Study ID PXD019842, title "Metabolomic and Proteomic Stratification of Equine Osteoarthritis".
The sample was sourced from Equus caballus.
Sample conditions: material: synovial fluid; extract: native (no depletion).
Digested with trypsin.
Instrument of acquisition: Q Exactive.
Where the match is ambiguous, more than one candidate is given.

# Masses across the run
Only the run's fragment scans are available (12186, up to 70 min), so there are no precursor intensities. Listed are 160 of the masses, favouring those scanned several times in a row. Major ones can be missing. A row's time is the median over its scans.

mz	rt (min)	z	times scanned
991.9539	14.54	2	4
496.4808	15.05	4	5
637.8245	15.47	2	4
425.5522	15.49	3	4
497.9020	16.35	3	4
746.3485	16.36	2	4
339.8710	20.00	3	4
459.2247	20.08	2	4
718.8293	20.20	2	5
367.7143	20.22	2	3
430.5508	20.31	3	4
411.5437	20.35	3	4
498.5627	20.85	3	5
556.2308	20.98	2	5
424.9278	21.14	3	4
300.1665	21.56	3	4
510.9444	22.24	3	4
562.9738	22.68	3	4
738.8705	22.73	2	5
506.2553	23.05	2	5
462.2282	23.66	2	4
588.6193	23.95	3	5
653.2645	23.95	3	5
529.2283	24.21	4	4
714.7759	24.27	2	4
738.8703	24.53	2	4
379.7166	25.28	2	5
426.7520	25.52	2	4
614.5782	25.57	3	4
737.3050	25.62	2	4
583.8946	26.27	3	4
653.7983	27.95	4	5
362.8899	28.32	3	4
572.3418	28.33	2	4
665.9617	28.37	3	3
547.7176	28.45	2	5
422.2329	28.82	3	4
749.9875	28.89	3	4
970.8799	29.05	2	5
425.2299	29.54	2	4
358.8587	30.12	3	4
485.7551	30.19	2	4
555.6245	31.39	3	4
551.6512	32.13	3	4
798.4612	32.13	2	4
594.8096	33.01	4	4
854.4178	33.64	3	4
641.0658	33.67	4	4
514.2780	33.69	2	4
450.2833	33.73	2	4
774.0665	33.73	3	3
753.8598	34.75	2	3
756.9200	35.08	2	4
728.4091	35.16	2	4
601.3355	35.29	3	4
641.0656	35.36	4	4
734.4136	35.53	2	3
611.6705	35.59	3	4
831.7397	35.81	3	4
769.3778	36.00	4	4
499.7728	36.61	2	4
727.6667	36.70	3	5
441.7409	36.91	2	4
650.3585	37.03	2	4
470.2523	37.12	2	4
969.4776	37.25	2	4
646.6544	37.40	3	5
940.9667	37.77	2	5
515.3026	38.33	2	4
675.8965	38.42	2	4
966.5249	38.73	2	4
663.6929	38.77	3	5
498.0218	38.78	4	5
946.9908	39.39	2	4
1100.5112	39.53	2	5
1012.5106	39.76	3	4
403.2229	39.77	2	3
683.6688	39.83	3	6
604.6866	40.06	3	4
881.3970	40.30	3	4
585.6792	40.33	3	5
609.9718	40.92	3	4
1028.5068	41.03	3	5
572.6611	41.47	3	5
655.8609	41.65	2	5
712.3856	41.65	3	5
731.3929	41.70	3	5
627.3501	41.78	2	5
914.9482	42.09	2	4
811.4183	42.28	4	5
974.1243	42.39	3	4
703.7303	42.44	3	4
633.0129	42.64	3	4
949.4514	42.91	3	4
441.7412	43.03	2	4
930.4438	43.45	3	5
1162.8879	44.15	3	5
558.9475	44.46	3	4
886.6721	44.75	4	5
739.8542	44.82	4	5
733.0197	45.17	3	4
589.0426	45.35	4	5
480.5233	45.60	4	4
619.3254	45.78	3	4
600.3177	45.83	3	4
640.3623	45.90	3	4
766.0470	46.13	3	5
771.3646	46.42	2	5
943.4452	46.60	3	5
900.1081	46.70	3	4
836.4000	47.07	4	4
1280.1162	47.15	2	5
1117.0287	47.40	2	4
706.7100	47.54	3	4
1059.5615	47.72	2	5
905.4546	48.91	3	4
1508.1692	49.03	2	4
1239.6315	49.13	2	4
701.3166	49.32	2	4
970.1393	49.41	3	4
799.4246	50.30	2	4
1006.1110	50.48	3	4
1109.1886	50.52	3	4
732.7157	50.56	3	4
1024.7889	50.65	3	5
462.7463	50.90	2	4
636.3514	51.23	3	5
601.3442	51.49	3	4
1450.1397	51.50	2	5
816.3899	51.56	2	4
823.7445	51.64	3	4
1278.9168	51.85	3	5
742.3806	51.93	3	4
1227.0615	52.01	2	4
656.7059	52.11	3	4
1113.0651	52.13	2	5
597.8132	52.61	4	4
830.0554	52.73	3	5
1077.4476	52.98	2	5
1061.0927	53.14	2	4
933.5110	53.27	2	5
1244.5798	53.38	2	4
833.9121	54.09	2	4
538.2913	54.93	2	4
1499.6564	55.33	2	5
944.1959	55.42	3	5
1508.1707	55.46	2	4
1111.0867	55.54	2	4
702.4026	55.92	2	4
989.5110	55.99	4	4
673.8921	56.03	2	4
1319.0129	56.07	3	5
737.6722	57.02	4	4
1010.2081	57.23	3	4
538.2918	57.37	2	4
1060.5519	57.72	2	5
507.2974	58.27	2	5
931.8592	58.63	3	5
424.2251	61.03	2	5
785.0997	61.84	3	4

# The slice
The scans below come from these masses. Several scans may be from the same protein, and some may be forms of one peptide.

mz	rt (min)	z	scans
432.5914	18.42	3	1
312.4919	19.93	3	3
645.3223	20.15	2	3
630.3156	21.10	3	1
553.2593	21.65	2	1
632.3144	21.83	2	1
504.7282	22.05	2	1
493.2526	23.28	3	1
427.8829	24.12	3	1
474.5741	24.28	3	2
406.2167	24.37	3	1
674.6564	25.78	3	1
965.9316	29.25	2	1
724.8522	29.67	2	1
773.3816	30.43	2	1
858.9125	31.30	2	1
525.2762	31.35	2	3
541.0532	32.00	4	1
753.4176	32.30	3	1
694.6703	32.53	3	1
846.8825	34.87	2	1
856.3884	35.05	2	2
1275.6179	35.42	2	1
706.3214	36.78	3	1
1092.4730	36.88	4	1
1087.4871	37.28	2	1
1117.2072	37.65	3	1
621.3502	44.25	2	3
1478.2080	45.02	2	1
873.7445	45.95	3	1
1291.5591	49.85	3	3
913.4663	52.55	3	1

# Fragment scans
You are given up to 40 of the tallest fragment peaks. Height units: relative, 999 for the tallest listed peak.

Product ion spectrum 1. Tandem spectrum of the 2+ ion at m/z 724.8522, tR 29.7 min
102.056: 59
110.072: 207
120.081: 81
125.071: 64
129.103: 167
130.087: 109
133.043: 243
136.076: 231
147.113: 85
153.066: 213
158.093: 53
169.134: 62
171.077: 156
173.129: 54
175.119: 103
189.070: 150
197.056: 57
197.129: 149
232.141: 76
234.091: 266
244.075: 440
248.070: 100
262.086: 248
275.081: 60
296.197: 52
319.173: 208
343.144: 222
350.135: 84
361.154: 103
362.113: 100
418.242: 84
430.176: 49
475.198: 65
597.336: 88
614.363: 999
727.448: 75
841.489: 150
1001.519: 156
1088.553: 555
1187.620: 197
Best candidate: C[+57.0215]TVSC[+57.0215]NIPVVSGR
Match probability: 99%
Source protein: Fibrinogen beta chain (FGB, F6PH38)
Peak labels:
614.363 → y6
1088.553 → y10
244.075 → b2-18
234.091 → a2
262.086 → b2
133.043 → a1
343.144 → b3-18
319.173 → y3
1187.620 → y11
1001.519 → y9
841.489 → y8
197.129 → internal-PV
361.154 → b3
175.119 → y1
248.070 → internal-SC[+57.0215]
362.113 → internal-SC[+57.0215]N
597.336 → y6-17
418.242 → y4
232.141 → y2
727.448 → y7
475.198 → internal-SC[+57.0215]NI
169.134 → internal-PV-28
275.081 → internal-C[+57.0215]N
158.093 → y1-17
296.197 → internal-PVV
430.176 → b4-18

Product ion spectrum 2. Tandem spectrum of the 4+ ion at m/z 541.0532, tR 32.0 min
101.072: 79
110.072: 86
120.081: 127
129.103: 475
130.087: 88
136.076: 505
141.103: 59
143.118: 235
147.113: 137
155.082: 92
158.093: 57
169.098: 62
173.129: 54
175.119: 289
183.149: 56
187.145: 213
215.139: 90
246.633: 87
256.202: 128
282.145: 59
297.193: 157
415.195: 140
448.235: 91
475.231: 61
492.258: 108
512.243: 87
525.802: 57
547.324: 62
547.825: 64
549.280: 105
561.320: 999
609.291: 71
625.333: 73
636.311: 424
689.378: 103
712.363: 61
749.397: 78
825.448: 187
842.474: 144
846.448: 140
Best candidate: REEPLSLKPAPPPISGPGYR
Match probability: 99%
Source protein: Fibrinogen beta chain (FGB, F6PH38)
Peak labels:
561.320 → b10(2+)
136.076 → imm Y
636.311 → y6
175.119 → y1
825.448 → b7
297.193 → internal-KPA
846.448 → y8
415.195 → b3
492.258 → y4
549.280 → y5
155.082 → internal-GP
246.633 → y4(2+)
512.243 → b4
749.397 → y7
625.333 → b5
169.098 → internal-PA
712.363 → b6
475.231 → y4-17
141.103 → internal-PA-28
525.802 → b9(2+)
158.093 → y1-17

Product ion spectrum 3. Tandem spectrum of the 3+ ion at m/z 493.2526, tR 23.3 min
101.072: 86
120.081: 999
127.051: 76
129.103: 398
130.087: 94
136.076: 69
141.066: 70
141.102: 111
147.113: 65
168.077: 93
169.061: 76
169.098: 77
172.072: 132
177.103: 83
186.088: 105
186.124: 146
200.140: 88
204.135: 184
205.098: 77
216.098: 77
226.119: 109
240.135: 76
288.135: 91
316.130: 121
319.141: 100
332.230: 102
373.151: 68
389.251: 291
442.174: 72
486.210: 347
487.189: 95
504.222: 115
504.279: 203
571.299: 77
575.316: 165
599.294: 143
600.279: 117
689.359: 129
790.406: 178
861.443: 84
Best candidate: QGFGNIATNADGK[+57.0215]K
Match probability: 70%
Source protein: Fibrinogen beta chain (FGB, F6PH38), if the peptide is right
Peak labels:
120.081 → imm F
129.103 → y1-18
486.210 → b5-18
389.251 → y3
504.279 → y4
790.406 → y7
575.316 → y5
599.294 → b6-18
172.072 → internal-GN
689.359 → y6
316.130 → b3-17
600.279 → b6-17
504.222 → b5
186.088 → b2
332.230 → y2
319.141 → internal-FGN
130.087 → y1-17
168.077 → b2-18
101.072 → a1
861.443 → y8
177.103 → internal-GF-28
205.098 → internal-GF
216.098 → internal-TN
169.061 → b2-17
373.151 → b4-17
147.113 → y1

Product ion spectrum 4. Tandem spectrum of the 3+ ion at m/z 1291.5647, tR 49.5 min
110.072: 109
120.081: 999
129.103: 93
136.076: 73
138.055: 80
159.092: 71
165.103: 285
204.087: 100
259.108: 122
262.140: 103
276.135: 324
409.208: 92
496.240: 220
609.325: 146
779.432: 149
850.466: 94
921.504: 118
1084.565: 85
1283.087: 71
Best candidate: FQEDTC[+57.0215]YGDAGSAFVIHDEEDDTWYAAGILSFDK
Match probability: 90%
Source protein: Haptoglobin (LOC100067869, F6XWM5)
Peak labels:
120.081 → imm F
276.135 → b2
496.240 → y4
779.432 → y7
609.325 → y5
259.108 → b2-17
921.504 → y9
110.072 → imm H
262.140 → y2
850.466 → y8
129.103 → y1-18
409.208 → y3
1084.565 → y10
136.076 → imm Y
159.092 → imm W

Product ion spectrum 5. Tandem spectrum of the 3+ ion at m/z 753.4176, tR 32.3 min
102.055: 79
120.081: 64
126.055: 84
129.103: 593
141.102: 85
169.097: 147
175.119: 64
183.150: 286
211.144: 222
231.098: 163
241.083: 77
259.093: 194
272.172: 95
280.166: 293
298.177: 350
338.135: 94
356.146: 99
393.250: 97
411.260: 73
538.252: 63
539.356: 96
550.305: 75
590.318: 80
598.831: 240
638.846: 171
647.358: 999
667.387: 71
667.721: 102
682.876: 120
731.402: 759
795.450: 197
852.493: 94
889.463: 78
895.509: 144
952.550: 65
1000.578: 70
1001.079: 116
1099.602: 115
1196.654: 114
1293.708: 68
Best candidate: EEPLSLKPAPPPISGPGYRPR
Match probability: 99%
Source protein: Fibrinogen beta chain (FGB, F6PH38)
Peak labels:
647.358 → y12(2+)
731.402 → y14(2+)
298.177 → internal-PLS
280.166 → internal-PLS-18
183.150 → internal-PL-28
598.831 → y11(2+)
211.144 → internal-PL
795.450 → y15(2+)
259.093 → b2
638.846 → y12-17(2+)
231.098 → a2
169.097 → internal-PA
895.509 → y17(2+)
682.876 → y13(2+)
1001.079 → y19(2+) isotope
1099.602 → y10
1196.654 → y11
667.721 → y19(3+) isotope
356.146 → b3
539.356 → internal-PLSLK
272.172 → y2
338.135 → b3-18
141.102 → internal-PA-28
590.318 → y11-17(2+)
102.055 → a1
889.463 → y8
241.083 → b2-18
550.305 → y10(2+)
411.260 → internal-PLSL
667.387 → y19(3+)
1000.578 → y19(2+)
1293.708 → y12
175.119 → y1
538.252 → b5-18

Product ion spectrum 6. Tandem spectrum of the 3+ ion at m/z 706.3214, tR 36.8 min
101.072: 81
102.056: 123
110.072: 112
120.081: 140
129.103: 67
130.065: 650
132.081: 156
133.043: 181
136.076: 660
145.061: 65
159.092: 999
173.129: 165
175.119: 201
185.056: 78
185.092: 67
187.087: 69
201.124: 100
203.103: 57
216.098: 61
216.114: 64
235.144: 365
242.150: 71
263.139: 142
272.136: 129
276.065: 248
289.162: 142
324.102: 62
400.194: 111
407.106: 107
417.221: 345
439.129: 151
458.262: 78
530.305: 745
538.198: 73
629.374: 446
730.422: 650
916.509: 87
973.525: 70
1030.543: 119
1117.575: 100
Best candidate: VYC[+57.0215]DMTTESGGWTVIQNR
Match probability: 99%
Source protein: Fibrinogen beta chain (FGB, F6PH38)
Peak labels:
159.092 → imm W
530.305 → y4
136.076 → imm Y
730.422 → y6
629.374 → y5
235.144 → a2
417.221 → y3
276.065 → internal-C[+57.0215]D
175.119 → y1
133.043 → imm C(cam)
173.129 → internal-TV-28
439.129 → internal-YC[+57.0215]D
263.139 → b2
289.162 → y2
272.136 → y2-17
102.056 → imm E
1030.543 → y9
400.194 → y3-17
407.106 → internal-C[+57.0215]DM
201.124 → internal-TV
1117.575 → y10
916.509 → y7
101.072 → imm Q
538.198 → b4
242.150 → internal-IQ
973.525 → y8
185.092 → internal-TT-18
145.061 → internal-SG
324.102 → internal-YC[+57.0215]
203.103 → internal-TT

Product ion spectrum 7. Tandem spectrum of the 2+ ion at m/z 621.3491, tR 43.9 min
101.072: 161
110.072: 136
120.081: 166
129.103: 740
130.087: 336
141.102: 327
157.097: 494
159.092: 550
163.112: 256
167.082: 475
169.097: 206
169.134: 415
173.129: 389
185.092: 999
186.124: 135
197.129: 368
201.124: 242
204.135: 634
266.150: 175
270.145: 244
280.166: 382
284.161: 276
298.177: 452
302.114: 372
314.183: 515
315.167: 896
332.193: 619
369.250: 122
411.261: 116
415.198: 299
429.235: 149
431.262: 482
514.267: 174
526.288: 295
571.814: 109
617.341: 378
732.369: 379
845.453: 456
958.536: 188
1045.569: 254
Best candidate: unassigned

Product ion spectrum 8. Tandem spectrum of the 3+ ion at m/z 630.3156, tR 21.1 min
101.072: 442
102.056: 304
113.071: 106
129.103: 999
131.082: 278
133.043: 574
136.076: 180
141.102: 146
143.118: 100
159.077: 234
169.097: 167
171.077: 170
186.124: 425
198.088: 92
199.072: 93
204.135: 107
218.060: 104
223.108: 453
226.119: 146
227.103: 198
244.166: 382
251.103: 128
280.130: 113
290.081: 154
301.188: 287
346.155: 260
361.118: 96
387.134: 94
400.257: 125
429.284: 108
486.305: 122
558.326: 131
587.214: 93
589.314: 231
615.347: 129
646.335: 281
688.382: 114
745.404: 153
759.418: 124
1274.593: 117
Best candidate: ASGTK[+57.0215]LPEC[+57.0215]EAVC[+57.0215]GKPK
Match probability: 25%
Alternatives: [+57.0215]-ASGTKLPEC[+57.0215]EAVC[+57.0215]GKPK 5%
The fragments leave the site open.
Source protein: Haptoglobin (LOC100067869, F6XWM5), if the peptide is right
Peak labels (top candidate):
129.103 → y1-18
133.043 → imm C(cam)
244.166 → y2
102.056 → imm E
131.082 → a2
346.155 → internal-C[+57.0215]GK
159.077 → b2
589.314 → y5
615.347 → b6
400.257 → internal-TK[+57.0215]L
759.418 → y7
1274.593 → y11
688.382 → y6
429.284 → y4
361.118 → internal-C[+57.0215]EA
387.134 → internal-PEC[+57.0215]
587.214 → internal-PEC[+57.0215]EA
198.088 → b3-18

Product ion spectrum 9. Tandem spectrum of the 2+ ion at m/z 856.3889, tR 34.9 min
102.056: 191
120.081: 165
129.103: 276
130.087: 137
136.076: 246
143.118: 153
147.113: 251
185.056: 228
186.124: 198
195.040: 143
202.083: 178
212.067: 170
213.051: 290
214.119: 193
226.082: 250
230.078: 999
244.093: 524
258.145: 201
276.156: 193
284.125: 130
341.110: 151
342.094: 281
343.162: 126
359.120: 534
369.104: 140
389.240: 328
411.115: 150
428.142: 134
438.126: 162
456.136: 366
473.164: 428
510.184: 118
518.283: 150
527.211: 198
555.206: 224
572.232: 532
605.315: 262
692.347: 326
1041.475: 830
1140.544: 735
Best candidate: DNENVVGEYSSELEK
Match probability: 99%
Source protein: Fibrinogen beta chain (FGB, F6PH38)
Peak labels:
230.078 → b2
1041.475 → y9
1140.544 → y10
359.120 → b3
572.232 → b5
244.093 → internal-NE
473.164 → b4
456.136 → b4-17
389.240 → y3
692.347 → y6
213.051 → b2-17
342.094 → b3-17
129.103 → y1-18
605.315 → y5
147.113 → y1
226.082 → internal-NE-18
136.076 → imm Y
555.206 → b5-17
258.145 → y2-18
186.124 → internal-NV-28
276.156 → y2
214.119 → internal-NV
102.056 → imm E
202.083 → a2
212.067 → b2-18
341.110 → b3-18
518.283 → y4
130.087 → y1-17
343.162 → internal-ENV

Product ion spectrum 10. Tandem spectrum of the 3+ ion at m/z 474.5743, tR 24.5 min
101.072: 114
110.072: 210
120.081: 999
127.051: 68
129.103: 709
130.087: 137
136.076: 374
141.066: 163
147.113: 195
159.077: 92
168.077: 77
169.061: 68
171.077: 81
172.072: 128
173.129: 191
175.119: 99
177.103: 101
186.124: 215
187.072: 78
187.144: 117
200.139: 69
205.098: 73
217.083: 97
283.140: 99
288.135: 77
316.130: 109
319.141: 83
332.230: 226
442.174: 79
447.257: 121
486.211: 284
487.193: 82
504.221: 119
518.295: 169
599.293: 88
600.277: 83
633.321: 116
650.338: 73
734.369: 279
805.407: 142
Best candidate: QGFGNIATN[+0.9840]ADGKK
Match probability: 99%
Source protein: Fibrinogen beta chain (FGB, F6PH38)
Peak labels:
120.081 → imm F
129.103 → y1-18
486.211 → b5-18
734.369 → y7
332.230 → y3
186.124 → internal-GK
147.113 → y1
518.295 → y5
805.407 → y8
130.087 → y1-17
172.072 → internal-GN
447.257 → y4
504.221 → b5
633.321 → y6
101.072 → a1
316.130 → b3-17
177.103 → internal-GF-28
217.083 → internal-TN[+0.9840]
159.077 → internal-N[+0.9840]A-28
599.293 → b6-18
600.277 → b6-17
319.141 → internal-FGN
487.193 → b5-17
187.072 → internal-N[+0.9840]A
168.077 → b2-18
205.098 → internal-GF
169.061 → b2-17

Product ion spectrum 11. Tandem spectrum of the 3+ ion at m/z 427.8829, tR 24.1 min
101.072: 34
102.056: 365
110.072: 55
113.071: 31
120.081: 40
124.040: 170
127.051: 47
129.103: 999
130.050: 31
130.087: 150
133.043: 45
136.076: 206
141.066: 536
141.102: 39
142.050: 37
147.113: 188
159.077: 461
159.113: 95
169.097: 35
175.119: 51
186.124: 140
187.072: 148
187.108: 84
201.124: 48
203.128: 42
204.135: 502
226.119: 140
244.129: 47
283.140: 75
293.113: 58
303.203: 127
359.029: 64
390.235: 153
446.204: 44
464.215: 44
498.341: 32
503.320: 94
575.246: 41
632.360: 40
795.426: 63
Best candidate: GEGDKYQ[+0.9840]LSVGK
Match probability: 99%
Source protein: Fibrinogen beta chain (FGB, F6PH38)
Peak labels:
129.103 → y1-18
204.135 → y2
159.077 → a2
102.056 → imm E
136.076 → imm Y
147.113 → y1
390.235 → y4
130.087 → y1-17
187.072 → b2
186.124 → y2-18
226.119 → internal-SVG-18
303.203 → y3
503.320 → y5
187.108 → y2-17
795.426 → y7
244.129 → internal-SVG
464.215 → internal-GDKY
632.360 → y6

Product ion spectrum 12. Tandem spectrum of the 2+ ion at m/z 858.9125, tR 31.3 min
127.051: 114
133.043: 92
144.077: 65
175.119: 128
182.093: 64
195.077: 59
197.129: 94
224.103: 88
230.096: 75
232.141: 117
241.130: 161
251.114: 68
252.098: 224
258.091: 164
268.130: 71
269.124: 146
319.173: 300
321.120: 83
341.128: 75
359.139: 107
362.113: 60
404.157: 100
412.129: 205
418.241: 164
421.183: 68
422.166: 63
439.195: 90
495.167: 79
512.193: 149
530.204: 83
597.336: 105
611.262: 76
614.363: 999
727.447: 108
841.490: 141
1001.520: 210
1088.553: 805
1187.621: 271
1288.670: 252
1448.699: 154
Best candidate: [+57.0215]-NPC[+57.0215]TVSC[+57.0215]NIPVVSGR
Match probability: 45%
Source protein: Fibrinogen beta chain (FGB, F6PH38), if the peptide is right
Peak labels:
614.363 → y6
1088.553 → y10
319.173 → y3
1187.621 → y11
1288.670 → y12
252.098 → b2-17
1001.520 → y9
412.129 → b3-17
258.091 → internal-PC[+57.0215]
418.241 → y4
241.130 → a2
1448.699 → y13
512.193 → b4-18
269.124 → b2
841.490 → y8
175.119 → y1
232.141 → y2
727.447 → y7
359.139 → internal-PC[+57.0215]T
597.336 → y6-17
197.129 → internal-PV
133.043 → imm C(cam)
530.204 → b4
611.262 → b5-18
230.096 → internal-PC[+57.0215]-28
341.128 → internal-PC[+57.0215]T-18
251.114 → b2-18
144.077 → a1
362.113 → internal-SC[+57.0215]N

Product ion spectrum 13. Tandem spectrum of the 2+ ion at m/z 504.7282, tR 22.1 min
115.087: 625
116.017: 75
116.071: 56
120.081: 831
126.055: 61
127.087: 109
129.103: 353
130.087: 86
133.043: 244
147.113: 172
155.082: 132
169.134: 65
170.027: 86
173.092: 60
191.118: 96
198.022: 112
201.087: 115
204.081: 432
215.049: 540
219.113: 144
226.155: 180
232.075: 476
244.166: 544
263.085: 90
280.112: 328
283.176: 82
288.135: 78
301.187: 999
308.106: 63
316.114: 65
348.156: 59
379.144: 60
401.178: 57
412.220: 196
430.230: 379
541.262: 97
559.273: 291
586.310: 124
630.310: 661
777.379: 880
Best candidate: AC[+57.0215]FAEEGPK
Match probability: 99%
Source protein: Albumin (ALB, P35747)
Peak labels:
301.187 → y3
777.379 → y7
120.081 → imm F
630.310 → y6
244.166 → y2
232.075 → b2
204.081 → a2
430.230 → y4
129.103 → y1-18
280.112 → internal-C[+57.0215]F-28
559.273 → y5
133.043 → imm C(cam)
412.220 → y4-18
226.155 → y2-18
147.113 → y1
219.113 → internal-FA
155.082 → internal-GP
201.087 → internal-AE
127.087 → internal-GP-28
541.262 → y5-18
191.118 → internal-FA-28
130.087 → y1-17
283.176 → y3-18
316.114 → internal-EEG
308.106 → internal-C[+57.0215]F
379.144 → b3
173.092 → internal-AE-28
348.156 → internal-FAE

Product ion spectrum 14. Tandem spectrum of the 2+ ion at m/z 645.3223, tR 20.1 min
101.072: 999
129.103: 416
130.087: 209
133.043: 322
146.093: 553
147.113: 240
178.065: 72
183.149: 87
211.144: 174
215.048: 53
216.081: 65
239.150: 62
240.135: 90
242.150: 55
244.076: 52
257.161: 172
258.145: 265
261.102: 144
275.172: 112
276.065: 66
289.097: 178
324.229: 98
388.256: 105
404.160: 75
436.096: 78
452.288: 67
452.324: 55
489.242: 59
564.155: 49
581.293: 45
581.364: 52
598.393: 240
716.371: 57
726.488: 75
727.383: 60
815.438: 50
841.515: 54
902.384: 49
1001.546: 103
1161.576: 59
Best candidate: [+57.0215]-AC[+57.0215]C[+57.0215]DKPLLQK
Match probability: 90%
Source protein: Albumin (ALB, P35747)
Peak labels:
101.072 → a1
129.103 → y1-18
133.043 → imm C(cam)
258.145 → y2-17
147.113 → y1
598.393 → y5
130.087 → y1-17
289.097 → b2
211.144 → internal-PL
257.161 → y2-18
261.102 → a2
275.172 → y2
388.256 → y3
1001.546 → y8
324.229 → internal-PLL
183.149 → internal-PL-28
436.096 → internal-C[+57.0215]C[+57.0215]D
404.160 → internal-C[+57.0215]DK
726.488 → y6
452.288 → internal-PLLQ
276.065 → internal-C[+57.0215]D
1161.576 → y9
242.150 → internal-LQ
452.324 → internal-KPLL
841.515 → y7
581.364 → y5-17
902.384 → b7
564.155 → b4
581.293 → y9(2+)

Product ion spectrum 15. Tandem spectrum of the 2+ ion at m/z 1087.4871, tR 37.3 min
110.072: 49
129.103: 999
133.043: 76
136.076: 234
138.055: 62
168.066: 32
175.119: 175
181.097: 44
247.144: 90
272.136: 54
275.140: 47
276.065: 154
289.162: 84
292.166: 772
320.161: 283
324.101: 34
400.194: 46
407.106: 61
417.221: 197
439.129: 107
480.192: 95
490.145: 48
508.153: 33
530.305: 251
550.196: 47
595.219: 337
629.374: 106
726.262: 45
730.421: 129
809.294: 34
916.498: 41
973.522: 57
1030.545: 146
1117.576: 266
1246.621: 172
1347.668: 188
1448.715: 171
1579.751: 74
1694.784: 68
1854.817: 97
Compared with scan 6, the neutral mass is about 57.02 Da heavier. The peaks in common include that scan's y3, y4, y5, y6, y7, y8, y9 and y10. Shifted by that mass: that scan's b2 to 320.161, b4 to 595.219.
Best candidate: [+57.0215]-VYC[+57.0215]DMTTESGGWTVIQNR
Match probability: 65%
Source protein: Fibrinogen beta chain (FGB, F6PH38), if the peptide is right
Peak labels:
129.103 → a1
292.166 → a2
595.219 → b4
320.161 → b2
1117.576 → y10
530.305 → y4
136.076 → imm Y
417.221 → y3
1347.668 → y12
175.119 → y1
1246.621 → y11
1448.715 → y13
276.065 → internal-C[+57.0215]D
1030.545 → y9
730.421 → y6
439.129 → internal-YC[+57.0215]D
629.374 → y5
1854.817 → y16
480.192 → b3
289.162 → y2
133.043 → imm C(cam)
1579.751 → y14
1694.784 → y15
407.106 → internal-C[+57.0215]DM
973.522 → y8
272.136 → y2-17
400.194 → y3-17
726.262 → b5
916.498 → y7
809.294 → b6-18
324.101 → internal-YC[+57.0215]
508.153 → internal-C[+57.0215]DMT

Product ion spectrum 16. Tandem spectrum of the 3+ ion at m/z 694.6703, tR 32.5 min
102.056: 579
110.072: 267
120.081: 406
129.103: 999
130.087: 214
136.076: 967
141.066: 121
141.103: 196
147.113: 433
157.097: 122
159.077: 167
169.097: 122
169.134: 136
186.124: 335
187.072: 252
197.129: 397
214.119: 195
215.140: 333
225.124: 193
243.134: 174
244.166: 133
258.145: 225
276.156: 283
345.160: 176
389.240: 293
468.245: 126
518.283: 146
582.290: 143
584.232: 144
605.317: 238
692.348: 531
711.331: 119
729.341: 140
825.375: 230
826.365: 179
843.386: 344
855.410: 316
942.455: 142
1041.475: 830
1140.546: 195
Relative to scan 9, the neutral mass is about 370.23 Da heavier. Recurring here: that scan's y1, y2, y3, y4, y5, y6, y9 and y10. Moved by the same mass: that scan's b3 to 729.341 (b6 here), b4 to 843.386 (b7 here), b5 to 942.455 (b8 here).
Best candidate: Q[+0.9840]LKDNENVVGEYSSELEK
Match probability: 85%
Alternatives: QLKDN[+0.9840]ENVVGEYSSELEK 10%
The fragments leave the site open.
Source protein: Fibrinogen beta chain (FGB, F6PH38)
Peak labels (top candidate):
129.103 → y1-18
136.076 → imm Y
1041.475 → y9
102.056 → a1
692.348 → y6
147.113 → y1
843.386 → b7
186.124 → internal-NV-28
215.140 → a2
855.410 → y7
389.240 → y3
276.156 → y2
187.072 → internal-GE
605.317 → y5
825.375 → b7-18
258.145 → y2-18
130.087 → y1-17
1140.546 → y10
214.119 → internal-NV
225.124 → b2-18
826.365 → b7-17
243.134 → b2
159.077 → internal-GE-28
518.283 → y4
582.290 → b5-18
942.455 → b8
729.341 → b6
468.245 → b4-18
157.097 → internal-VG
711.331 → b6-18

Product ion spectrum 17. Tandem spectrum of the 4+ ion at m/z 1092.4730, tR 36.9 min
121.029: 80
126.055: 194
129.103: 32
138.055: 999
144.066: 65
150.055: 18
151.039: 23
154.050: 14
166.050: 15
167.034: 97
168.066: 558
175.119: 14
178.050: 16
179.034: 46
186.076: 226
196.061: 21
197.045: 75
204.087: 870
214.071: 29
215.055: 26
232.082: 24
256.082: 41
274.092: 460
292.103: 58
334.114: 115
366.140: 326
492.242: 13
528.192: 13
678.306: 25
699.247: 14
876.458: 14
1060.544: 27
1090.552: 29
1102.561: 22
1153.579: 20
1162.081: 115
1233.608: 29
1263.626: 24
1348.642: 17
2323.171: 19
Best candidate: no reliable match

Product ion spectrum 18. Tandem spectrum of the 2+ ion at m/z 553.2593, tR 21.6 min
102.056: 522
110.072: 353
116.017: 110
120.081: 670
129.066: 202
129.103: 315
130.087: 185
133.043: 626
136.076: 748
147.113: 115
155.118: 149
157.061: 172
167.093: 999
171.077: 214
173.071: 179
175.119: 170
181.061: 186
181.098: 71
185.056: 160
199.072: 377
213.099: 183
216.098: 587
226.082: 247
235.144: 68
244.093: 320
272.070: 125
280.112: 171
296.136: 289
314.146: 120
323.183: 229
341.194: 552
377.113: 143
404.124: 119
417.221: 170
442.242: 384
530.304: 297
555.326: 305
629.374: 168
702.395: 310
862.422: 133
Best candidate: NEC[+57.0215]FLTH[+57.0215]K
Match probability: 90%
Source protein: Albumin (ALB, P35747)
Peak labels:
120.081 → imm F
133.043 → imm C(cam)
216.098 → a2
341.194 → y2
102.056 → imm E
442.242 → y3
110.072 → imm H
244.093 → b2
129.103 → y1-18
702.395 → y5
555.326 → y4
226.082 → b2-18
323.183 → y2-18
130.087 → y1-17
862.422 → y6
404.124 → b3
147.113 → y1

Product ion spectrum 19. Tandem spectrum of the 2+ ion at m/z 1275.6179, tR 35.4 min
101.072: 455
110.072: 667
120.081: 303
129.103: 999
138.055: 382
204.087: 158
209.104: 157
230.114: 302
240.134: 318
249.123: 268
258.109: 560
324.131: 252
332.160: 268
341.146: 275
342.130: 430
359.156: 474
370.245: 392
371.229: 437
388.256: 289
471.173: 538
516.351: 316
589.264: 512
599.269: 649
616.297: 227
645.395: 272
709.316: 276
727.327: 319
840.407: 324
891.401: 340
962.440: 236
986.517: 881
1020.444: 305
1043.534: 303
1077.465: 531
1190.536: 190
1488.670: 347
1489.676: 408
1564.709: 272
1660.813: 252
Best candidate: [+57.0215]-AETFTFHADIC[+57.0215]TLPEDEKQIK
Match probability: 50%
Alternatives: AE[+57.0215]TFTFHADIC[+57.0215]TLPEDEKQIK 20%
The fragments leave the site open.
Source protein: Albumin (ALB, P35747), if the peptide is right
Peak labels (top candidate):
129.103 → y1-18
986.517 → y8
110.072 → imm H
599.269 → internal-PEDEK
258.109 → b2
471.173 → internal-PEDE
1077.465 → b9
589.264 → b5-18
359.156 → b3
101.072 → a1
371.229 → y3-17
342.130 → internal-PED
370.245 → y3-18
891.401 → b7
727.327 → internal-PEDEKQ
516.351 → y4
120.081 → imm F
230.114 → a2
388.256 → y3
341.146 → b3-18
645.395 → y5
1564.709 → b13
249.123 → internal-TF
324.131 → internal-HAD
962.440 → b8
209.104 → internal-HA

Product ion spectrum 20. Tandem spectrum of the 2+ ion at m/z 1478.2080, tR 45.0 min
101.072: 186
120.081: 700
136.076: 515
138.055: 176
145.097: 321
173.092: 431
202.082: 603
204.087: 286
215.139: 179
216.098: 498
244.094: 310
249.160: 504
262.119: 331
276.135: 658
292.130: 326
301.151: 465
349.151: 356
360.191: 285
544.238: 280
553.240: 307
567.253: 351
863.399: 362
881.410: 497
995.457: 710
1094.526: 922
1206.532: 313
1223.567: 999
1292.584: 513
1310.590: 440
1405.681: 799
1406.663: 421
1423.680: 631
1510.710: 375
Best candidate: NSVNELSHNVESISQSSSSNFQYITAL
Match probability: 90%
Source protein: Fibrinogen beta chain (FGB, F6PH38)
Peak labels:
1223.567 → b11
1094.526 → b10
1405.681 → b13-18
995.457 → b9
120.081 → imm F
276.135 → internal-FQ
1423.680 → b13
202.082 → b2
136.076 → imm Y
1292.584 → b12-18
216.098 → internal-SQ
881.410 → b8
301.151 → b3
1310.590 → b12
173.092 → internal-TA
1406.663 → b13-17
1510.710 → b14
863.399 → b16(2+)
349.151 → internal-SNF
262.119 → internal-NF
292.130 → internal-QY
145.097 → internal-TA-28
1206.532 → b11-17
244.094 → internal-NE
553.240 → internal-NFQY
544.238 → b5
101.072 → imm Q
215.139 → internal-IT

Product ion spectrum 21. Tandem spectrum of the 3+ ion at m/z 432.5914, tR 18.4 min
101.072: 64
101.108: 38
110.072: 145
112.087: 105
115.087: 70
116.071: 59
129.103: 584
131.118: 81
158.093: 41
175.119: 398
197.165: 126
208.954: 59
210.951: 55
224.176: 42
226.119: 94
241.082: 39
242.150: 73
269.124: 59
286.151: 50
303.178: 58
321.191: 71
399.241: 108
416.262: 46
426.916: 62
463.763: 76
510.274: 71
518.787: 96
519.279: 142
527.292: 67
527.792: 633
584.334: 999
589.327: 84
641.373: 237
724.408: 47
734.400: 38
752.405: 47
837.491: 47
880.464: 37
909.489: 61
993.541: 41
Best candidate: KLQERPQIQR
Match probability: 99%
Source protein: Pregnancy zone protein (LOC100061763, F6REX3)
Peak labels:
584.334 → y9(2+)
527.792 → y8(2+)
175.119 → y1
641.373 → y5
519.279 → y8-17(2+)
399.241 → y6(2+)
112.087 → imm R-17
518.787 → y8-18(2+)
226.119 → internal-PQ
463.763 → y7(2+)
242.150 → internal-LQ
321.191 → y5(2+)
527.292 → y4-17
101.072 → imm Q
426.916 → p-17(3+)
909.489 → y7-17
303.178 → y2
286.151 → y2-17
416.262 → y3
224.176 → b2-18
158.093 → y1-17
101.108 → a1

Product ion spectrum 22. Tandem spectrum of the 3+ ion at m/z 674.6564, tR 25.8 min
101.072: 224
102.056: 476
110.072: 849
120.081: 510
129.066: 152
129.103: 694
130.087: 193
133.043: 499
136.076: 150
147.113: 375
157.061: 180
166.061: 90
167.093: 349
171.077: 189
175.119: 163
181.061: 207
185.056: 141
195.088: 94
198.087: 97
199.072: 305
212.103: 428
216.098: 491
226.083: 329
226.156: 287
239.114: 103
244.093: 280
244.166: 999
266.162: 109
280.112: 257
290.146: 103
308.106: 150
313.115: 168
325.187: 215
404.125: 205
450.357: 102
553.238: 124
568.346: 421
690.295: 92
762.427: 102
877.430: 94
Best candidate: NEC[+57.0215]FLTHKDDH[+57.0215]PNLPK
Match probability: 35%
Source protein: Albumin (ALB, P35747), if the peptide is right
Peak labels:
244.166 → y2
110.072 → imm H
129.103 → y1-18
120.081 → imm F
133.043 → imm C(cam)
216.098 → a2
102.056 → imm E
212.103 → internal-PN
568.346 → y5
147.113 → y1
226.083 → b2-18
226.156 → y2-18
244.093 → b2
280.112 → internal-C[+57.0215]F-28
325.187 → internal-PNL
404.125 → b3
130.087 → y1-17
308.106 → internal-C[+57.0215]F
553.238 → internal-KDDH[+57.0215]
266.162 → internal-HK
239.114 → internal-TH
762.427 → y6

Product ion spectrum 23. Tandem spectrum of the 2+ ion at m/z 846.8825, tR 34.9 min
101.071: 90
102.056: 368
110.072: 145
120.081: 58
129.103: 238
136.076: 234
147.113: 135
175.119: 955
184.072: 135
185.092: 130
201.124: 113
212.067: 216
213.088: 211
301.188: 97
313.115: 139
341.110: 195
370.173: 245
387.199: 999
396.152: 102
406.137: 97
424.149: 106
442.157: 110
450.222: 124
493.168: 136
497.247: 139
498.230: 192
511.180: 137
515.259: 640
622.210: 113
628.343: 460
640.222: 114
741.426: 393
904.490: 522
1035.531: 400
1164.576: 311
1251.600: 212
Best candidate: N[-17.0265]GGETSEMYLIQPDR
Match probability: 70%
Source protein: Fibrinogen beta chain (FGB, F6PH38), if the peptide is right
Peak labels:
387.199 → y3
175.119 → y1
515.259 → y4
904.490 → y7
628.343 → y5
1035.531 → y8
741.426 → y6
102.056 → imm E
1164.576 → y9
370.173 → y3-17
136.076 → imm Y
212.067 → b3
1251.600 → y10
213.088 → internal-PD
341.110 → b4
498.230 → y4-17
313.115 → a4
497.247 → y4-18
511.180 → b6-18
184.072 → a3
185.092 → internal-PD-28
640.222 → b7-18
442.157 → b5
424.149 → b5-18
101.071 → imm Q

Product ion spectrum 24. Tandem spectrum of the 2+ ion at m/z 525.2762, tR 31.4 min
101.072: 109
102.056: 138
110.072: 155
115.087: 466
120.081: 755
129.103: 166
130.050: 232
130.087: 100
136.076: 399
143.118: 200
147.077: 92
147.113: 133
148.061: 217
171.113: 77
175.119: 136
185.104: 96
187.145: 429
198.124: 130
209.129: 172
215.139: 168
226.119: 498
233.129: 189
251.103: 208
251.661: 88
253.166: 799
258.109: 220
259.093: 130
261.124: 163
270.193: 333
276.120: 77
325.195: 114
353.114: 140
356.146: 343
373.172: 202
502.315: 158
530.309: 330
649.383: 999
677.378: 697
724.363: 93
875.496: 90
Best candidate: IRPYFPQQ[+0.9840]
Match probability: 90%
Alternatives: IRPYFPQ[+0.9840]Q 10%
The fragments leave the site open.
Source protein: Fibrinogen beta chain (FGB, F6PH38)
Peak labels (top candidate):
649.383 → a5
253.166 → b2-17
120.081 → imm F
677.378 → b5
226.119 → internal-PQ
136.076 → imm Y
356.146 → y3-17
270.193 → b2
530.309 → b4
130.050 → y1-18
258.109 → y2-18
148.061 → y1
373.172 → y3
233.129 → internal-PY-28
261.124 → internal-PY
502.315 → a4
259.093 → y2-17
198.124 → internal-PQ-28
101.072 → imm Q
276.120 → y2

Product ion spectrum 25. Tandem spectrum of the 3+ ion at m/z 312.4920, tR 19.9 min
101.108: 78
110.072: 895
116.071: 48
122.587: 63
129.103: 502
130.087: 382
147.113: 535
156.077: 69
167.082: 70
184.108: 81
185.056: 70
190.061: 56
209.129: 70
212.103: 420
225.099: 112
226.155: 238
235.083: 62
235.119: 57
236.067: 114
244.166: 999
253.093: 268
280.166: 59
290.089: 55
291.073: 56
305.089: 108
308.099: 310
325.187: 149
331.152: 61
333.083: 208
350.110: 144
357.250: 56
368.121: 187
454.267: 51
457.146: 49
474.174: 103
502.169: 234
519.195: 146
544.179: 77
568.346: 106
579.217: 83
Best candidate: DDHPNLPK
Match probability: 95%
Source protein: Albumin (ALB, P35747)
Peak labels:
244.166 → y2
110.072 → imm H
147.113 → y1
129.103 → y1-18
212.103 → internal-PN
130.087 → y1-17
253.093 → internal-DH
226.155 → y2-18
368.121 → b3
325.187 → internal-PNL
350.110 → b3-18
225.099 → internal-DH-28
568.346 → y5
579.217 → b5
184.108 → internal-PN-28
101.108 → imm K
122.587 → y2(2+)
235.119 → internal-HP
357.250 → y3
454.267 → y4-17

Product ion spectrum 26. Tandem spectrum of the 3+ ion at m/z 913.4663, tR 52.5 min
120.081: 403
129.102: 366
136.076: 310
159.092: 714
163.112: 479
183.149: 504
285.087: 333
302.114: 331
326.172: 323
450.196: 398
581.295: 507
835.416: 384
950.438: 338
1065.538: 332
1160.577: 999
Best candidate: KYFPETWIWDLVPLDSSGGSELAK
Match probability: 60%
Source protein: Pregnancy zone protein (LOC100061763, F6REX3), if the peptide is right
Peak labels:
1160.577 → y12
159.092 → imm W
120.081 → imm F
835.416 → y9
129.102 → y1-18
950.438 → y10
1065.538 → b8
302.114 → internal-WD
326.172 → internal-PLD
136.076 → imm Y

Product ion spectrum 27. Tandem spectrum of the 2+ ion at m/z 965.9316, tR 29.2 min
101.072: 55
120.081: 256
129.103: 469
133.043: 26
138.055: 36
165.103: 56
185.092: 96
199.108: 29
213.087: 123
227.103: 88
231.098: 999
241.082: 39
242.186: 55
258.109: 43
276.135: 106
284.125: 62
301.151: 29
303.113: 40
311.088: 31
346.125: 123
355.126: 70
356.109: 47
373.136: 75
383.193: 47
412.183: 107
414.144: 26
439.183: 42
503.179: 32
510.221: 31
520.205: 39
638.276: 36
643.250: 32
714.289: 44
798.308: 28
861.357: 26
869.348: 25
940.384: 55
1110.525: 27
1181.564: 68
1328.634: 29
Best candidate: LKPEPDAQC[+57.0215]AAFQEDPD
Match probability: 90%
Source protein: Albumin (ALB, P35747)
Peak labels:
231.098 → y2
120.081 → imm F
346.125 → y3
213.087 → y2-18
412.183 → internal-PDAQ
276.135 → internal-FQ
227.103 → internal-PE
373.136 → internal-QED
355.126 → internal-QED-18
1181.564 → b11
284.125 → internal-PDA
101.072 → imm Q
242.186 → b2
258.109 → internal-QE
439.183 → internal-PEPD
303.113 → internal-C[+57.0215]AA
520.205 → internal-FQED
638.276 → internal-PEPDAQ
643.250 → internal-PDAQC[+57.0215]A
510.221 → internal-PEPDA
199.108 → internal-PE-28
1328.634 → b12
1110.525 → b10
133.043 → imm C(cam)

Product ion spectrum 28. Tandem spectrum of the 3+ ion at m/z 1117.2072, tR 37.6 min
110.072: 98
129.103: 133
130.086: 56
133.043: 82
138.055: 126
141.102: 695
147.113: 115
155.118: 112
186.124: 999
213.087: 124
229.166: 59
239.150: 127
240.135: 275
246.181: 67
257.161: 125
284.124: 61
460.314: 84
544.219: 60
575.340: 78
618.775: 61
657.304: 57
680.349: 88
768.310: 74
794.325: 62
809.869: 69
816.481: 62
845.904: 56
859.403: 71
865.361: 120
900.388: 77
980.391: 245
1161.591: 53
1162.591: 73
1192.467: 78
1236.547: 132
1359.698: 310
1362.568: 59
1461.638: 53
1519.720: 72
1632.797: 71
Best candidate: [+57.0215]-KAPDAGGC[+57.0215]VHADPDLGVLC[+57.0215]PTGC[+57.0215]QLQDTLVK
Match probability: 35%
Source protein: Fibrinogen beta chain (FGB, F6PH38), if the peptide is right
Peak labels:
186.124 → b1
1359.698 → y12
240.135 → b2-17
129.103 → y1-18
1236.547 → b12
239.150 → b2-18
257.161 → b2
213.087 → internal-PD
147.113 → y1
110.072 → imm H
680.349 → y12(2+)
460.314 → y4
133.043 → imm C(cam)
575.340 → y5
1162.591 → y10 isotope
1519.720 → y13
859.403 → b17(2+)
1632.797 → y14
809.869 → b16(2+)
246.181 → y2
816.481 → y7
618.775 → b12(2+)
284.124 → internal-APD
544.219 → internal-PTGC[+57.0215]Q
229.166 → a2
657.304 → internal-PTGC[+57.0215]QL
130.086 → y1-17
1161.591 → y10

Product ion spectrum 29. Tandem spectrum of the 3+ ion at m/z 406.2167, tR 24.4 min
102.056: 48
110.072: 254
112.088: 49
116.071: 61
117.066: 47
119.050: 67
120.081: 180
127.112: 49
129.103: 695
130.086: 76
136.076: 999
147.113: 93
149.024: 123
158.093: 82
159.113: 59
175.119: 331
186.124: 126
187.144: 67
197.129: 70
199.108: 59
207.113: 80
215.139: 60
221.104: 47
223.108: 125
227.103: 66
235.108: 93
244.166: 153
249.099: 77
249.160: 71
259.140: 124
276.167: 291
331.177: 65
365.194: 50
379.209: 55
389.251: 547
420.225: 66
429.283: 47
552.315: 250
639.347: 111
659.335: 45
Best candidate: GKYAASSYLTR
Match probability: 99%
Source protein: Immmunoglobulin lambda light chain variable region (IGL, A0A0A1E6K4)
Peak labels:
136.076 → imm Y
389.251 → y3
175.119 → y1
276.167 → y2
552.315 → y4
186.124 → b2
259.140 → y2-17
639.347 → y5
235.108 → internal-YA
158.093 → y1-17
207.113 → internal-YA-28
197.129 → internal-LT-18
187.144 → internal-LT-28
420.225 → b4
331.177 → b3-18
215.139 → internal-LT
112.088 → imm R-17

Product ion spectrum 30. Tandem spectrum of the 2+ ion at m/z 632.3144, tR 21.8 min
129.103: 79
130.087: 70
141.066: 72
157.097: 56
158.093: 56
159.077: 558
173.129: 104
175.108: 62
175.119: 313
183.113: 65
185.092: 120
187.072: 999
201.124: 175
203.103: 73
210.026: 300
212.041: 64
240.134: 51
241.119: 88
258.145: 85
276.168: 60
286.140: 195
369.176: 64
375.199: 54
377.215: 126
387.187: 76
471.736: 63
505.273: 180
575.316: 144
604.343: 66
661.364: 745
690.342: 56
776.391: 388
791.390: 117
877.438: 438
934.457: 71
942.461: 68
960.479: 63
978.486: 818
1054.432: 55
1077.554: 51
Best candidate: DAVTTDGVQTTR
Match probability: 99%
Source protein: Immmunoglobulin lambda light chain variable region (IGL, A0A0A1E6K4)
Peak labels:
187.072 → b2
978.486 → y9
661.364 → y6
159.077 → a2
877.438 → y8
776.391 → y7
175.119 → y1
286.140 → b3
505.273 → y4
201.124 → internal-VT
377.215 → y3
185.092 → internal-TT-18
173.129 → internal-VT-28
258.145 → a3
129.103 → internal-GV-28
387.187 → b4
203.103 → internal-TT
604.343 → y5
183.113 → internal-VT-18
369.176 → b4-18
960.479 → y9-18
175.108 → internal-TT-28
276.168 → y2
158.093 → y1-17
157.097 → internal-GV
1077.554 → y10

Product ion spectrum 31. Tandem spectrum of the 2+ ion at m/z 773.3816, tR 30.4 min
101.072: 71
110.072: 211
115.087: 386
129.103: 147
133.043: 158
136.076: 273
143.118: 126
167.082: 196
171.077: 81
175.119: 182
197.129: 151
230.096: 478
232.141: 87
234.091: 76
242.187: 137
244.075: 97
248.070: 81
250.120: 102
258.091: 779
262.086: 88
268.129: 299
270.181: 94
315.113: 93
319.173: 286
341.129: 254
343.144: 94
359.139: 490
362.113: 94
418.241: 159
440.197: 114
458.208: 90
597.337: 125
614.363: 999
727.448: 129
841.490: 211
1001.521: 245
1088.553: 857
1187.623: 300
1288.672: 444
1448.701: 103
Against scan 1, the neutral mass is about 97.06 Da heavier. The peaks in common include scan 1's y3, y4, y6, y7, y8, y9, y10 and y11. Moved by the same mass: that scan's b2 to 359.139 (b3 here), b3 to 458.208 (b4 here).
Best candidate: PC[+57.0215]TVSC[+57.0215]NIPVVSGR
Match probability: 99%
Source protein: Fibrinogen beta chain (FGB, F6PH38)
Peak labels:
614.363 → y6
1088.553 → y10
258.091 → b2
359.139 → b3
230.096 → a2
1288.672 → y12
1187.623 → y11
319.173 → y3
341.129 → b3-18
1001.521 → y9
841.490 → y8
175.119 → y1
418.241 → y4
133.043 → imm C(cam)
197.129 → internal-PV
727.448 → y7
597.337 → y6-17
440.197 → b4-18
1448.701 → y13
244.075 → internal-C[+57.0215]T-18
362.113 → internal-SC[+57.0215]N
458.208 → b4
262.086 → internal-C[+57.0215]T
232.141 → y2
248.070 → internal-SC[+57.0215]
234.091 → internal-C[+57.0215]T-28

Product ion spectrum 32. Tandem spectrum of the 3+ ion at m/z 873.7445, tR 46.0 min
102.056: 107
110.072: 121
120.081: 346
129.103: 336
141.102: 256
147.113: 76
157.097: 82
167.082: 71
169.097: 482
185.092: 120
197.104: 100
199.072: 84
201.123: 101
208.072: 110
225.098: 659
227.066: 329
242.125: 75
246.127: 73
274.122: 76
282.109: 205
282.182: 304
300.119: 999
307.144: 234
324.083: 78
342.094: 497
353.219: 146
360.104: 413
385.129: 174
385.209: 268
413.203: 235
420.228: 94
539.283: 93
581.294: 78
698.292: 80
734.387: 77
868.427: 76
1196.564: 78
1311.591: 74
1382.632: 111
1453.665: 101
Best candidate: no peptide assigned

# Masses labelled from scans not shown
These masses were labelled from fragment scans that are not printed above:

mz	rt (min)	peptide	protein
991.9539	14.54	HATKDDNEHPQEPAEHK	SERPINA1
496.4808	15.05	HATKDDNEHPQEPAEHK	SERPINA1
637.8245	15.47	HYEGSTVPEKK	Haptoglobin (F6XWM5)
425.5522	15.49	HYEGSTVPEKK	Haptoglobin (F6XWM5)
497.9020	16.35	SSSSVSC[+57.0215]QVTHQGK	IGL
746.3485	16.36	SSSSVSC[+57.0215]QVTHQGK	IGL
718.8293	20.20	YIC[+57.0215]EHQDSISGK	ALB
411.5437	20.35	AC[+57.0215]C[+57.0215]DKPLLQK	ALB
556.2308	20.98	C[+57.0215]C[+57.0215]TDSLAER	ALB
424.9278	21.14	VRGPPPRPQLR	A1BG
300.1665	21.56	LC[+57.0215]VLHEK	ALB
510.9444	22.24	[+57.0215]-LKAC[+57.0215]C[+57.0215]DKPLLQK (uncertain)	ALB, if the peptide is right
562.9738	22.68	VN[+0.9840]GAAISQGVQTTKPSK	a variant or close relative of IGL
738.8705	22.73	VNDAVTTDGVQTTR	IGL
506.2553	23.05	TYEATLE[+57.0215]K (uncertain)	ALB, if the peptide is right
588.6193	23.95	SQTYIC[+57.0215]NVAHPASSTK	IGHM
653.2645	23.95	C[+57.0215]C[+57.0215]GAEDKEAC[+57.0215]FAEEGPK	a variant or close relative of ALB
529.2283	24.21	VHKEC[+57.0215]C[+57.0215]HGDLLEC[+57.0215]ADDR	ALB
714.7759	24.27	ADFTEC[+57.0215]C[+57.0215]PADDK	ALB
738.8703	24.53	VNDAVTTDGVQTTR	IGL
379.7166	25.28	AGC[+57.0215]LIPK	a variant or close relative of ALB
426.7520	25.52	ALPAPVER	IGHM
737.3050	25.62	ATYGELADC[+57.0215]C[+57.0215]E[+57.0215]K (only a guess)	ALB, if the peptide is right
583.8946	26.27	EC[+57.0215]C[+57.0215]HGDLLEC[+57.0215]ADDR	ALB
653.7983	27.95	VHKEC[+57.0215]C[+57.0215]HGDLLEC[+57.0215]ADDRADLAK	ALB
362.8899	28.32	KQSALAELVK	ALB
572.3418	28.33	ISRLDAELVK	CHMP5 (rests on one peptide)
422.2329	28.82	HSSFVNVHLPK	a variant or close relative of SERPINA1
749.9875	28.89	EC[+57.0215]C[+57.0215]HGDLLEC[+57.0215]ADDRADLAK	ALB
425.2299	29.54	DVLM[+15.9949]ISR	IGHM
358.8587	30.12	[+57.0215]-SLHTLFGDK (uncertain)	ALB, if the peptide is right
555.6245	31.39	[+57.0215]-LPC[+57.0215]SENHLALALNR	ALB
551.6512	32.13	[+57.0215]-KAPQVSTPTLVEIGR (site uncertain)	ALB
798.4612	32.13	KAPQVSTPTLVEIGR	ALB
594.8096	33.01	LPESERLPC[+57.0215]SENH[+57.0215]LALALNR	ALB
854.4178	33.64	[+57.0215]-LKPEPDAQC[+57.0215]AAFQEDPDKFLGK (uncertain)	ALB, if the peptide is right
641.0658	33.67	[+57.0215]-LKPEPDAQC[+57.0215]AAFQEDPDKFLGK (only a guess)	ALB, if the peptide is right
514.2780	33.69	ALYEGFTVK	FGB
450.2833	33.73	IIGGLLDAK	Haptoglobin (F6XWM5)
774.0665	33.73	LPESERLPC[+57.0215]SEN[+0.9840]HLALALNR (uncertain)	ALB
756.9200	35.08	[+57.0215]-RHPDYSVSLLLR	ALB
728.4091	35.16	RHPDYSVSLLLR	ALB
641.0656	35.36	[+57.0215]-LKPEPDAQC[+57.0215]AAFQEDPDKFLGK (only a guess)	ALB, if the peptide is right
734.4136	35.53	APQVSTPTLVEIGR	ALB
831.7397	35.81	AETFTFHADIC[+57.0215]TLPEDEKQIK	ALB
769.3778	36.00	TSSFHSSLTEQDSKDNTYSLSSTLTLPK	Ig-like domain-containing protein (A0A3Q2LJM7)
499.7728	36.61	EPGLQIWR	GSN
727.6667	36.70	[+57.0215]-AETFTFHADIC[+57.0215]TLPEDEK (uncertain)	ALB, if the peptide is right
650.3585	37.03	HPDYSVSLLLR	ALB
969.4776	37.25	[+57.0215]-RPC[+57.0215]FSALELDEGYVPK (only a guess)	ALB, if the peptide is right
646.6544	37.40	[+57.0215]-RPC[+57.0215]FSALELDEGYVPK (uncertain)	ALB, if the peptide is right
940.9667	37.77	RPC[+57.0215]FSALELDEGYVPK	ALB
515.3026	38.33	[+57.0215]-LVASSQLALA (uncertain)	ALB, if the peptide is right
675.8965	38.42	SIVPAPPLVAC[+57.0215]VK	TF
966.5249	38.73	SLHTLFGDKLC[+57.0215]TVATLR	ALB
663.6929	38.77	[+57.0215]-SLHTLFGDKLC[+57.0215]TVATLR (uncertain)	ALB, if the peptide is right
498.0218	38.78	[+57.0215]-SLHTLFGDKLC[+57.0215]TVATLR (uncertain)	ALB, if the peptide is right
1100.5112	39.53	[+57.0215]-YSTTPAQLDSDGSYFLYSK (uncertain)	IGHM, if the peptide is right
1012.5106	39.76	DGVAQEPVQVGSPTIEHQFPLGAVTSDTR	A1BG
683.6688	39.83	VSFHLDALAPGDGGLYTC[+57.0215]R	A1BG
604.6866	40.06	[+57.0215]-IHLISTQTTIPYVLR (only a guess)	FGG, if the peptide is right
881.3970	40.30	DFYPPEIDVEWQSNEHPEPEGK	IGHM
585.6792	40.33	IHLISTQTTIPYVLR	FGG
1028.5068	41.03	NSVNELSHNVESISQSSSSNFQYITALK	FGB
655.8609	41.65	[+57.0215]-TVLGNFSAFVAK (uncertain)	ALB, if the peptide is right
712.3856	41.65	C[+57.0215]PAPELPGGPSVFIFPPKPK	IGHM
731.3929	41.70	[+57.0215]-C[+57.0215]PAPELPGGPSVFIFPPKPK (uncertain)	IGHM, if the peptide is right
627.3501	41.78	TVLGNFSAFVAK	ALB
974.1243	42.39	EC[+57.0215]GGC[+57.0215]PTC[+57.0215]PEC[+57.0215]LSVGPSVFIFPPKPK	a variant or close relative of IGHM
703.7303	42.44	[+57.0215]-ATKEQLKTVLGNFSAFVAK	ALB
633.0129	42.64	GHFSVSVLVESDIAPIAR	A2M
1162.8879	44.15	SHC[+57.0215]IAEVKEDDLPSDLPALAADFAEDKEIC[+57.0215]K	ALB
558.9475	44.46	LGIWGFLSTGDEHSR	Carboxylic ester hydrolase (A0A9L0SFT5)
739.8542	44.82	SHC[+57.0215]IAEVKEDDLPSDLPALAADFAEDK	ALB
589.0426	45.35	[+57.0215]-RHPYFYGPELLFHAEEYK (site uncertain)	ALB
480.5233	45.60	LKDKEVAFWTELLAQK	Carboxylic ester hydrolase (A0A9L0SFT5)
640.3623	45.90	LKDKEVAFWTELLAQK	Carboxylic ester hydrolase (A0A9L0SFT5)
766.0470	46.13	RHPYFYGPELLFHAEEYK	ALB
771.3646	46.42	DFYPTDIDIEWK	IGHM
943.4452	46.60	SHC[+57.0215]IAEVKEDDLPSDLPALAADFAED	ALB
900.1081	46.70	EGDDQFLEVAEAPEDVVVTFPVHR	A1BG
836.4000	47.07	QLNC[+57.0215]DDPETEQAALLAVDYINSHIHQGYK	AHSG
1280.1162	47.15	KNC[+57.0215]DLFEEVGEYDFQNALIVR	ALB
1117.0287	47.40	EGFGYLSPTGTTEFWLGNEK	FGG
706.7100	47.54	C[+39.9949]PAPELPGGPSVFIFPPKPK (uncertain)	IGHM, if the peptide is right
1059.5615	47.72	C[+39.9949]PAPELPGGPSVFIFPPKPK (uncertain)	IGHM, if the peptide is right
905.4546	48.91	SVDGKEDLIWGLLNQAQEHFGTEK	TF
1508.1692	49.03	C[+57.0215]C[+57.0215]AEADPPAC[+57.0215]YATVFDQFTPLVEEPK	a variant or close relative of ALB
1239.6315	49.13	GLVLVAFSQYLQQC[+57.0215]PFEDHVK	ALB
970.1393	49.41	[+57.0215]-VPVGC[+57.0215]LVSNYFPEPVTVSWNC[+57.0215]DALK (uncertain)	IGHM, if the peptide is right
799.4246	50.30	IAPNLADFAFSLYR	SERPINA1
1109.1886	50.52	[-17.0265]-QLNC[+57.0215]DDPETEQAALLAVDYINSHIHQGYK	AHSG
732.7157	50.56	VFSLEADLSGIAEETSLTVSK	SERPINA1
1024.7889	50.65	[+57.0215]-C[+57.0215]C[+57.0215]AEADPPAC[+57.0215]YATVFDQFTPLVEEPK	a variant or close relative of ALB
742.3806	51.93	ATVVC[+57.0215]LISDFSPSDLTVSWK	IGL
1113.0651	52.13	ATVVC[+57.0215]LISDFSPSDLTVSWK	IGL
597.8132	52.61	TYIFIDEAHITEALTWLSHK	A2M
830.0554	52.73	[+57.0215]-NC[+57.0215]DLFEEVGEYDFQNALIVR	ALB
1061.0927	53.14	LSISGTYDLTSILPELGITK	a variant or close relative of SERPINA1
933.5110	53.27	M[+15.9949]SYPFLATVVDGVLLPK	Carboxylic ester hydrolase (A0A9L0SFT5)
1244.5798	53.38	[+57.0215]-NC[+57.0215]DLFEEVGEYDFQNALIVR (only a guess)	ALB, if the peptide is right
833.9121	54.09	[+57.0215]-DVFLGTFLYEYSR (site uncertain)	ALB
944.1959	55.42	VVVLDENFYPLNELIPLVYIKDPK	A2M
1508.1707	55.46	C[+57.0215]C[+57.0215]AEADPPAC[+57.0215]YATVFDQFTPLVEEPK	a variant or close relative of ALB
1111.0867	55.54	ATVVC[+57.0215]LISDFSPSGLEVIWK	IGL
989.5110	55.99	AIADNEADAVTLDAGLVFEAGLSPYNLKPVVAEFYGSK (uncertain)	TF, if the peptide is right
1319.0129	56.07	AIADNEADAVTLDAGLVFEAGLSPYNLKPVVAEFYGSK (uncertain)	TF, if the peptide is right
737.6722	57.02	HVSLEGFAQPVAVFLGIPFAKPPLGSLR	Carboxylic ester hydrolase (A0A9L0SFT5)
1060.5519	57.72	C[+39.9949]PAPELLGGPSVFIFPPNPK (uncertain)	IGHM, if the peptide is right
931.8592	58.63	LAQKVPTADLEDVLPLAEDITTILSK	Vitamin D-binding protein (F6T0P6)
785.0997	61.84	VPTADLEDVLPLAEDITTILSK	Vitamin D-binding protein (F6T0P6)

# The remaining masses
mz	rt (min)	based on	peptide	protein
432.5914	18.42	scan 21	KLQERPQIQR	Pregnancy zone protein (F6REX3)
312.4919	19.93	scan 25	DDHPNLPK	ALB
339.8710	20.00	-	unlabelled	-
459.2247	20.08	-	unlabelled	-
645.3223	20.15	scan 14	[+57.0215]-AC[+57.0215]C[+57.0215]DKPLLQK	ALB
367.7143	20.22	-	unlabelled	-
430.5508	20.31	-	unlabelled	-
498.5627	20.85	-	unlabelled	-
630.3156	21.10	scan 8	ASGTK[+57.0215]LPEC[+57.0215]EAVC[+57.0215]GKPK (only a guess)	Haptoglobin (F6XWM5), if the peptide is right
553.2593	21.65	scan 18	NEC[+57.0215]FLTH[+57.0215]K	ALB
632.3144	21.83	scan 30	DAVTTDGVQTTR	IGL
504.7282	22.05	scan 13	AC[+57.0215]FAEEGPK	ALB
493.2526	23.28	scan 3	QGFGNIATNADGK[+57.0215]K (uncertain)	FGB, if the peptide is right
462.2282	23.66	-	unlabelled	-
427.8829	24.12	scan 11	GEGDKYQ[+0.9840]LSVGK	FGB
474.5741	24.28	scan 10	QGFGNIATN[+0.9840]ADGKK	FGB
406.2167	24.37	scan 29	GKYAASSYLTR	IGL
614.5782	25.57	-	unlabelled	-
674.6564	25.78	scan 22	NEC[+57.0215]FLTHKDDH[+57.0215]PNLPK (only a guess)	ALB, if the peptide is right
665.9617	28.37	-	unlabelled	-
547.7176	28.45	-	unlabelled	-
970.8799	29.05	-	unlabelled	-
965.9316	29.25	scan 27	LKPEPDAQC[+57.0215]AAFQEDPD	ALB
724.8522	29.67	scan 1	C[+57.0215]TVSC[+57.0215]NIPVVSGR	FGB
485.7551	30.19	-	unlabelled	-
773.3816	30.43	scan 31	PC[+57.0215]TVSC[+57.0215]NIPVVSGR	FGB
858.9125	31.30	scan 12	[+57.0215]-NPC[+57.0215]TVSC[+57.0215]NIPVVSGR (only a guess)	FGB, if the peptide is right
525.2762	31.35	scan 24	IRPYFPQQ[+0.9840] (site uncertain)	FGB
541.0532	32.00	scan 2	REEPLSLKPAPPPISGPGYR	FGB
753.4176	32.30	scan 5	EEPLSLKPAPPPISGPGYRPR	FGB
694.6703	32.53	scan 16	Q[+0.9840]LKDNENVVGEYSSELEK (site uncertain)	FGB
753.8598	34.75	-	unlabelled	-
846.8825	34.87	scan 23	N[-17.0265]GGETSEMYLIQPDR (uncertain)	FGB, if the peptide is right
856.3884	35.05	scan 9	DNENVVGEYSSELEK	FGB
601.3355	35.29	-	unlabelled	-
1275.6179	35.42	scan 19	[+57.0215]-AETFTFHADIC[+57.0215]TLPEDEKQIK (only a guess)	ALB, if the peptide is right
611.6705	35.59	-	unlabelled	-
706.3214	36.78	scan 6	VYC[+57.0215]DMTTESGGWTVIQNR	FGB
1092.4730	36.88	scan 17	unlabelled	-
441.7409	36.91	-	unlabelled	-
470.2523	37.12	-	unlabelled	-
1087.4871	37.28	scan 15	[+57.0215]-VYC[+57.0215]DMTTESGGWTVIQNR (uncertain)	FGB, if the peptide is right
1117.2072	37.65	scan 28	[+57.0215]-KAPDAGGC[+57.0215]VHADPDLGVLC[+57.0215]PTGC[+57.0215]QLQDTLVK (only a guess)	FGB, if the peptide is right
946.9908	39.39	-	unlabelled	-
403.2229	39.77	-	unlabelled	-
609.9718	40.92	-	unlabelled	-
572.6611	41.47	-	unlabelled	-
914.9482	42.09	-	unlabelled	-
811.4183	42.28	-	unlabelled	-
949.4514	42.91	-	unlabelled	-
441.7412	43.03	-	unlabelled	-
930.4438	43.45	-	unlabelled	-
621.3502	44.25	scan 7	unlabelled	-
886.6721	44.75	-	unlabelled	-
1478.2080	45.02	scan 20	NSVNELSHNVESISQSSSSNFQYITAL	FGB
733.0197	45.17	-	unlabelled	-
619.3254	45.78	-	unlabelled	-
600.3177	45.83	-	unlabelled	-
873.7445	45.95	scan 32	unlabelled	-
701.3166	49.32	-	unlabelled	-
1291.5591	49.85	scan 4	FQEDTC[+57.0215]YGDAGSAFVIHDEEDDTWYAAGILSFDK	Haptoglobin (F6XWM5)
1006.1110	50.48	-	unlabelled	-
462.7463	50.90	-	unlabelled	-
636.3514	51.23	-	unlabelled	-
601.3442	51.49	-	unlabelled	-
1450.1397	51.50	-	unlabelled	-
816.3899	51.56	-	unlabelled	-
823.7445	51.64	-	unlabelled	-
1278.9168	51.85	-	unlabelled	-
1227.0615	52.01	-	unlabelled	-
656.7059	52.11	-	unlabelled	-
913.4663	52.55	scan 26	KYFPETWIWDLVPLDSSGGSELAK (uncertain)	Pregnancy zone protein (F6REX3), if the peptide is right
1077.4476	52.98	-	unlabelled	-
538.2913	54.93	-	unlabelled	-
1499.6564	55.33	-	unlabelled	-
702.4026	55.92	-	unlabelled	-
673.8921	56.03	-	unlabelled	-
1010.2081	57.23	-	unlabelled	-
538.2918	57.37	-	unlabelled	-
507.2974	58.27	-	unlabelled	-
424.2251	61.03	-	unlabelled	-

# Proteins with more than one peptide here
- Scans 1, 2, 5, 6, 9, 10, 11, 16, 20, 24 and 31: 11 peptides of Fibrinogen beta chain (FGB, F6PH38). These scans cover residues 57-78, 129-155, 165-182, 230-243, 272-289, 305-318, 367-378 and 488-495 of its 495 residues. Scans 3, 12, 15, 23 and 28 may belong here too.
- Scans 13, 14, 18, 25 and 27: 5 peptides of Albumin (ALB, P35747). These scans cover residues 123-155, 300-309 and 589-597 of its 607 residues. Scans 19 and 22 may belong here too.
- Scans 29 and 30: 2 peptides of Immmunoglobulin lambda light chain variable region (IGL, A0A0A1E6K4). These scans cover residues 176-187 and 194-204 of its 225 residues.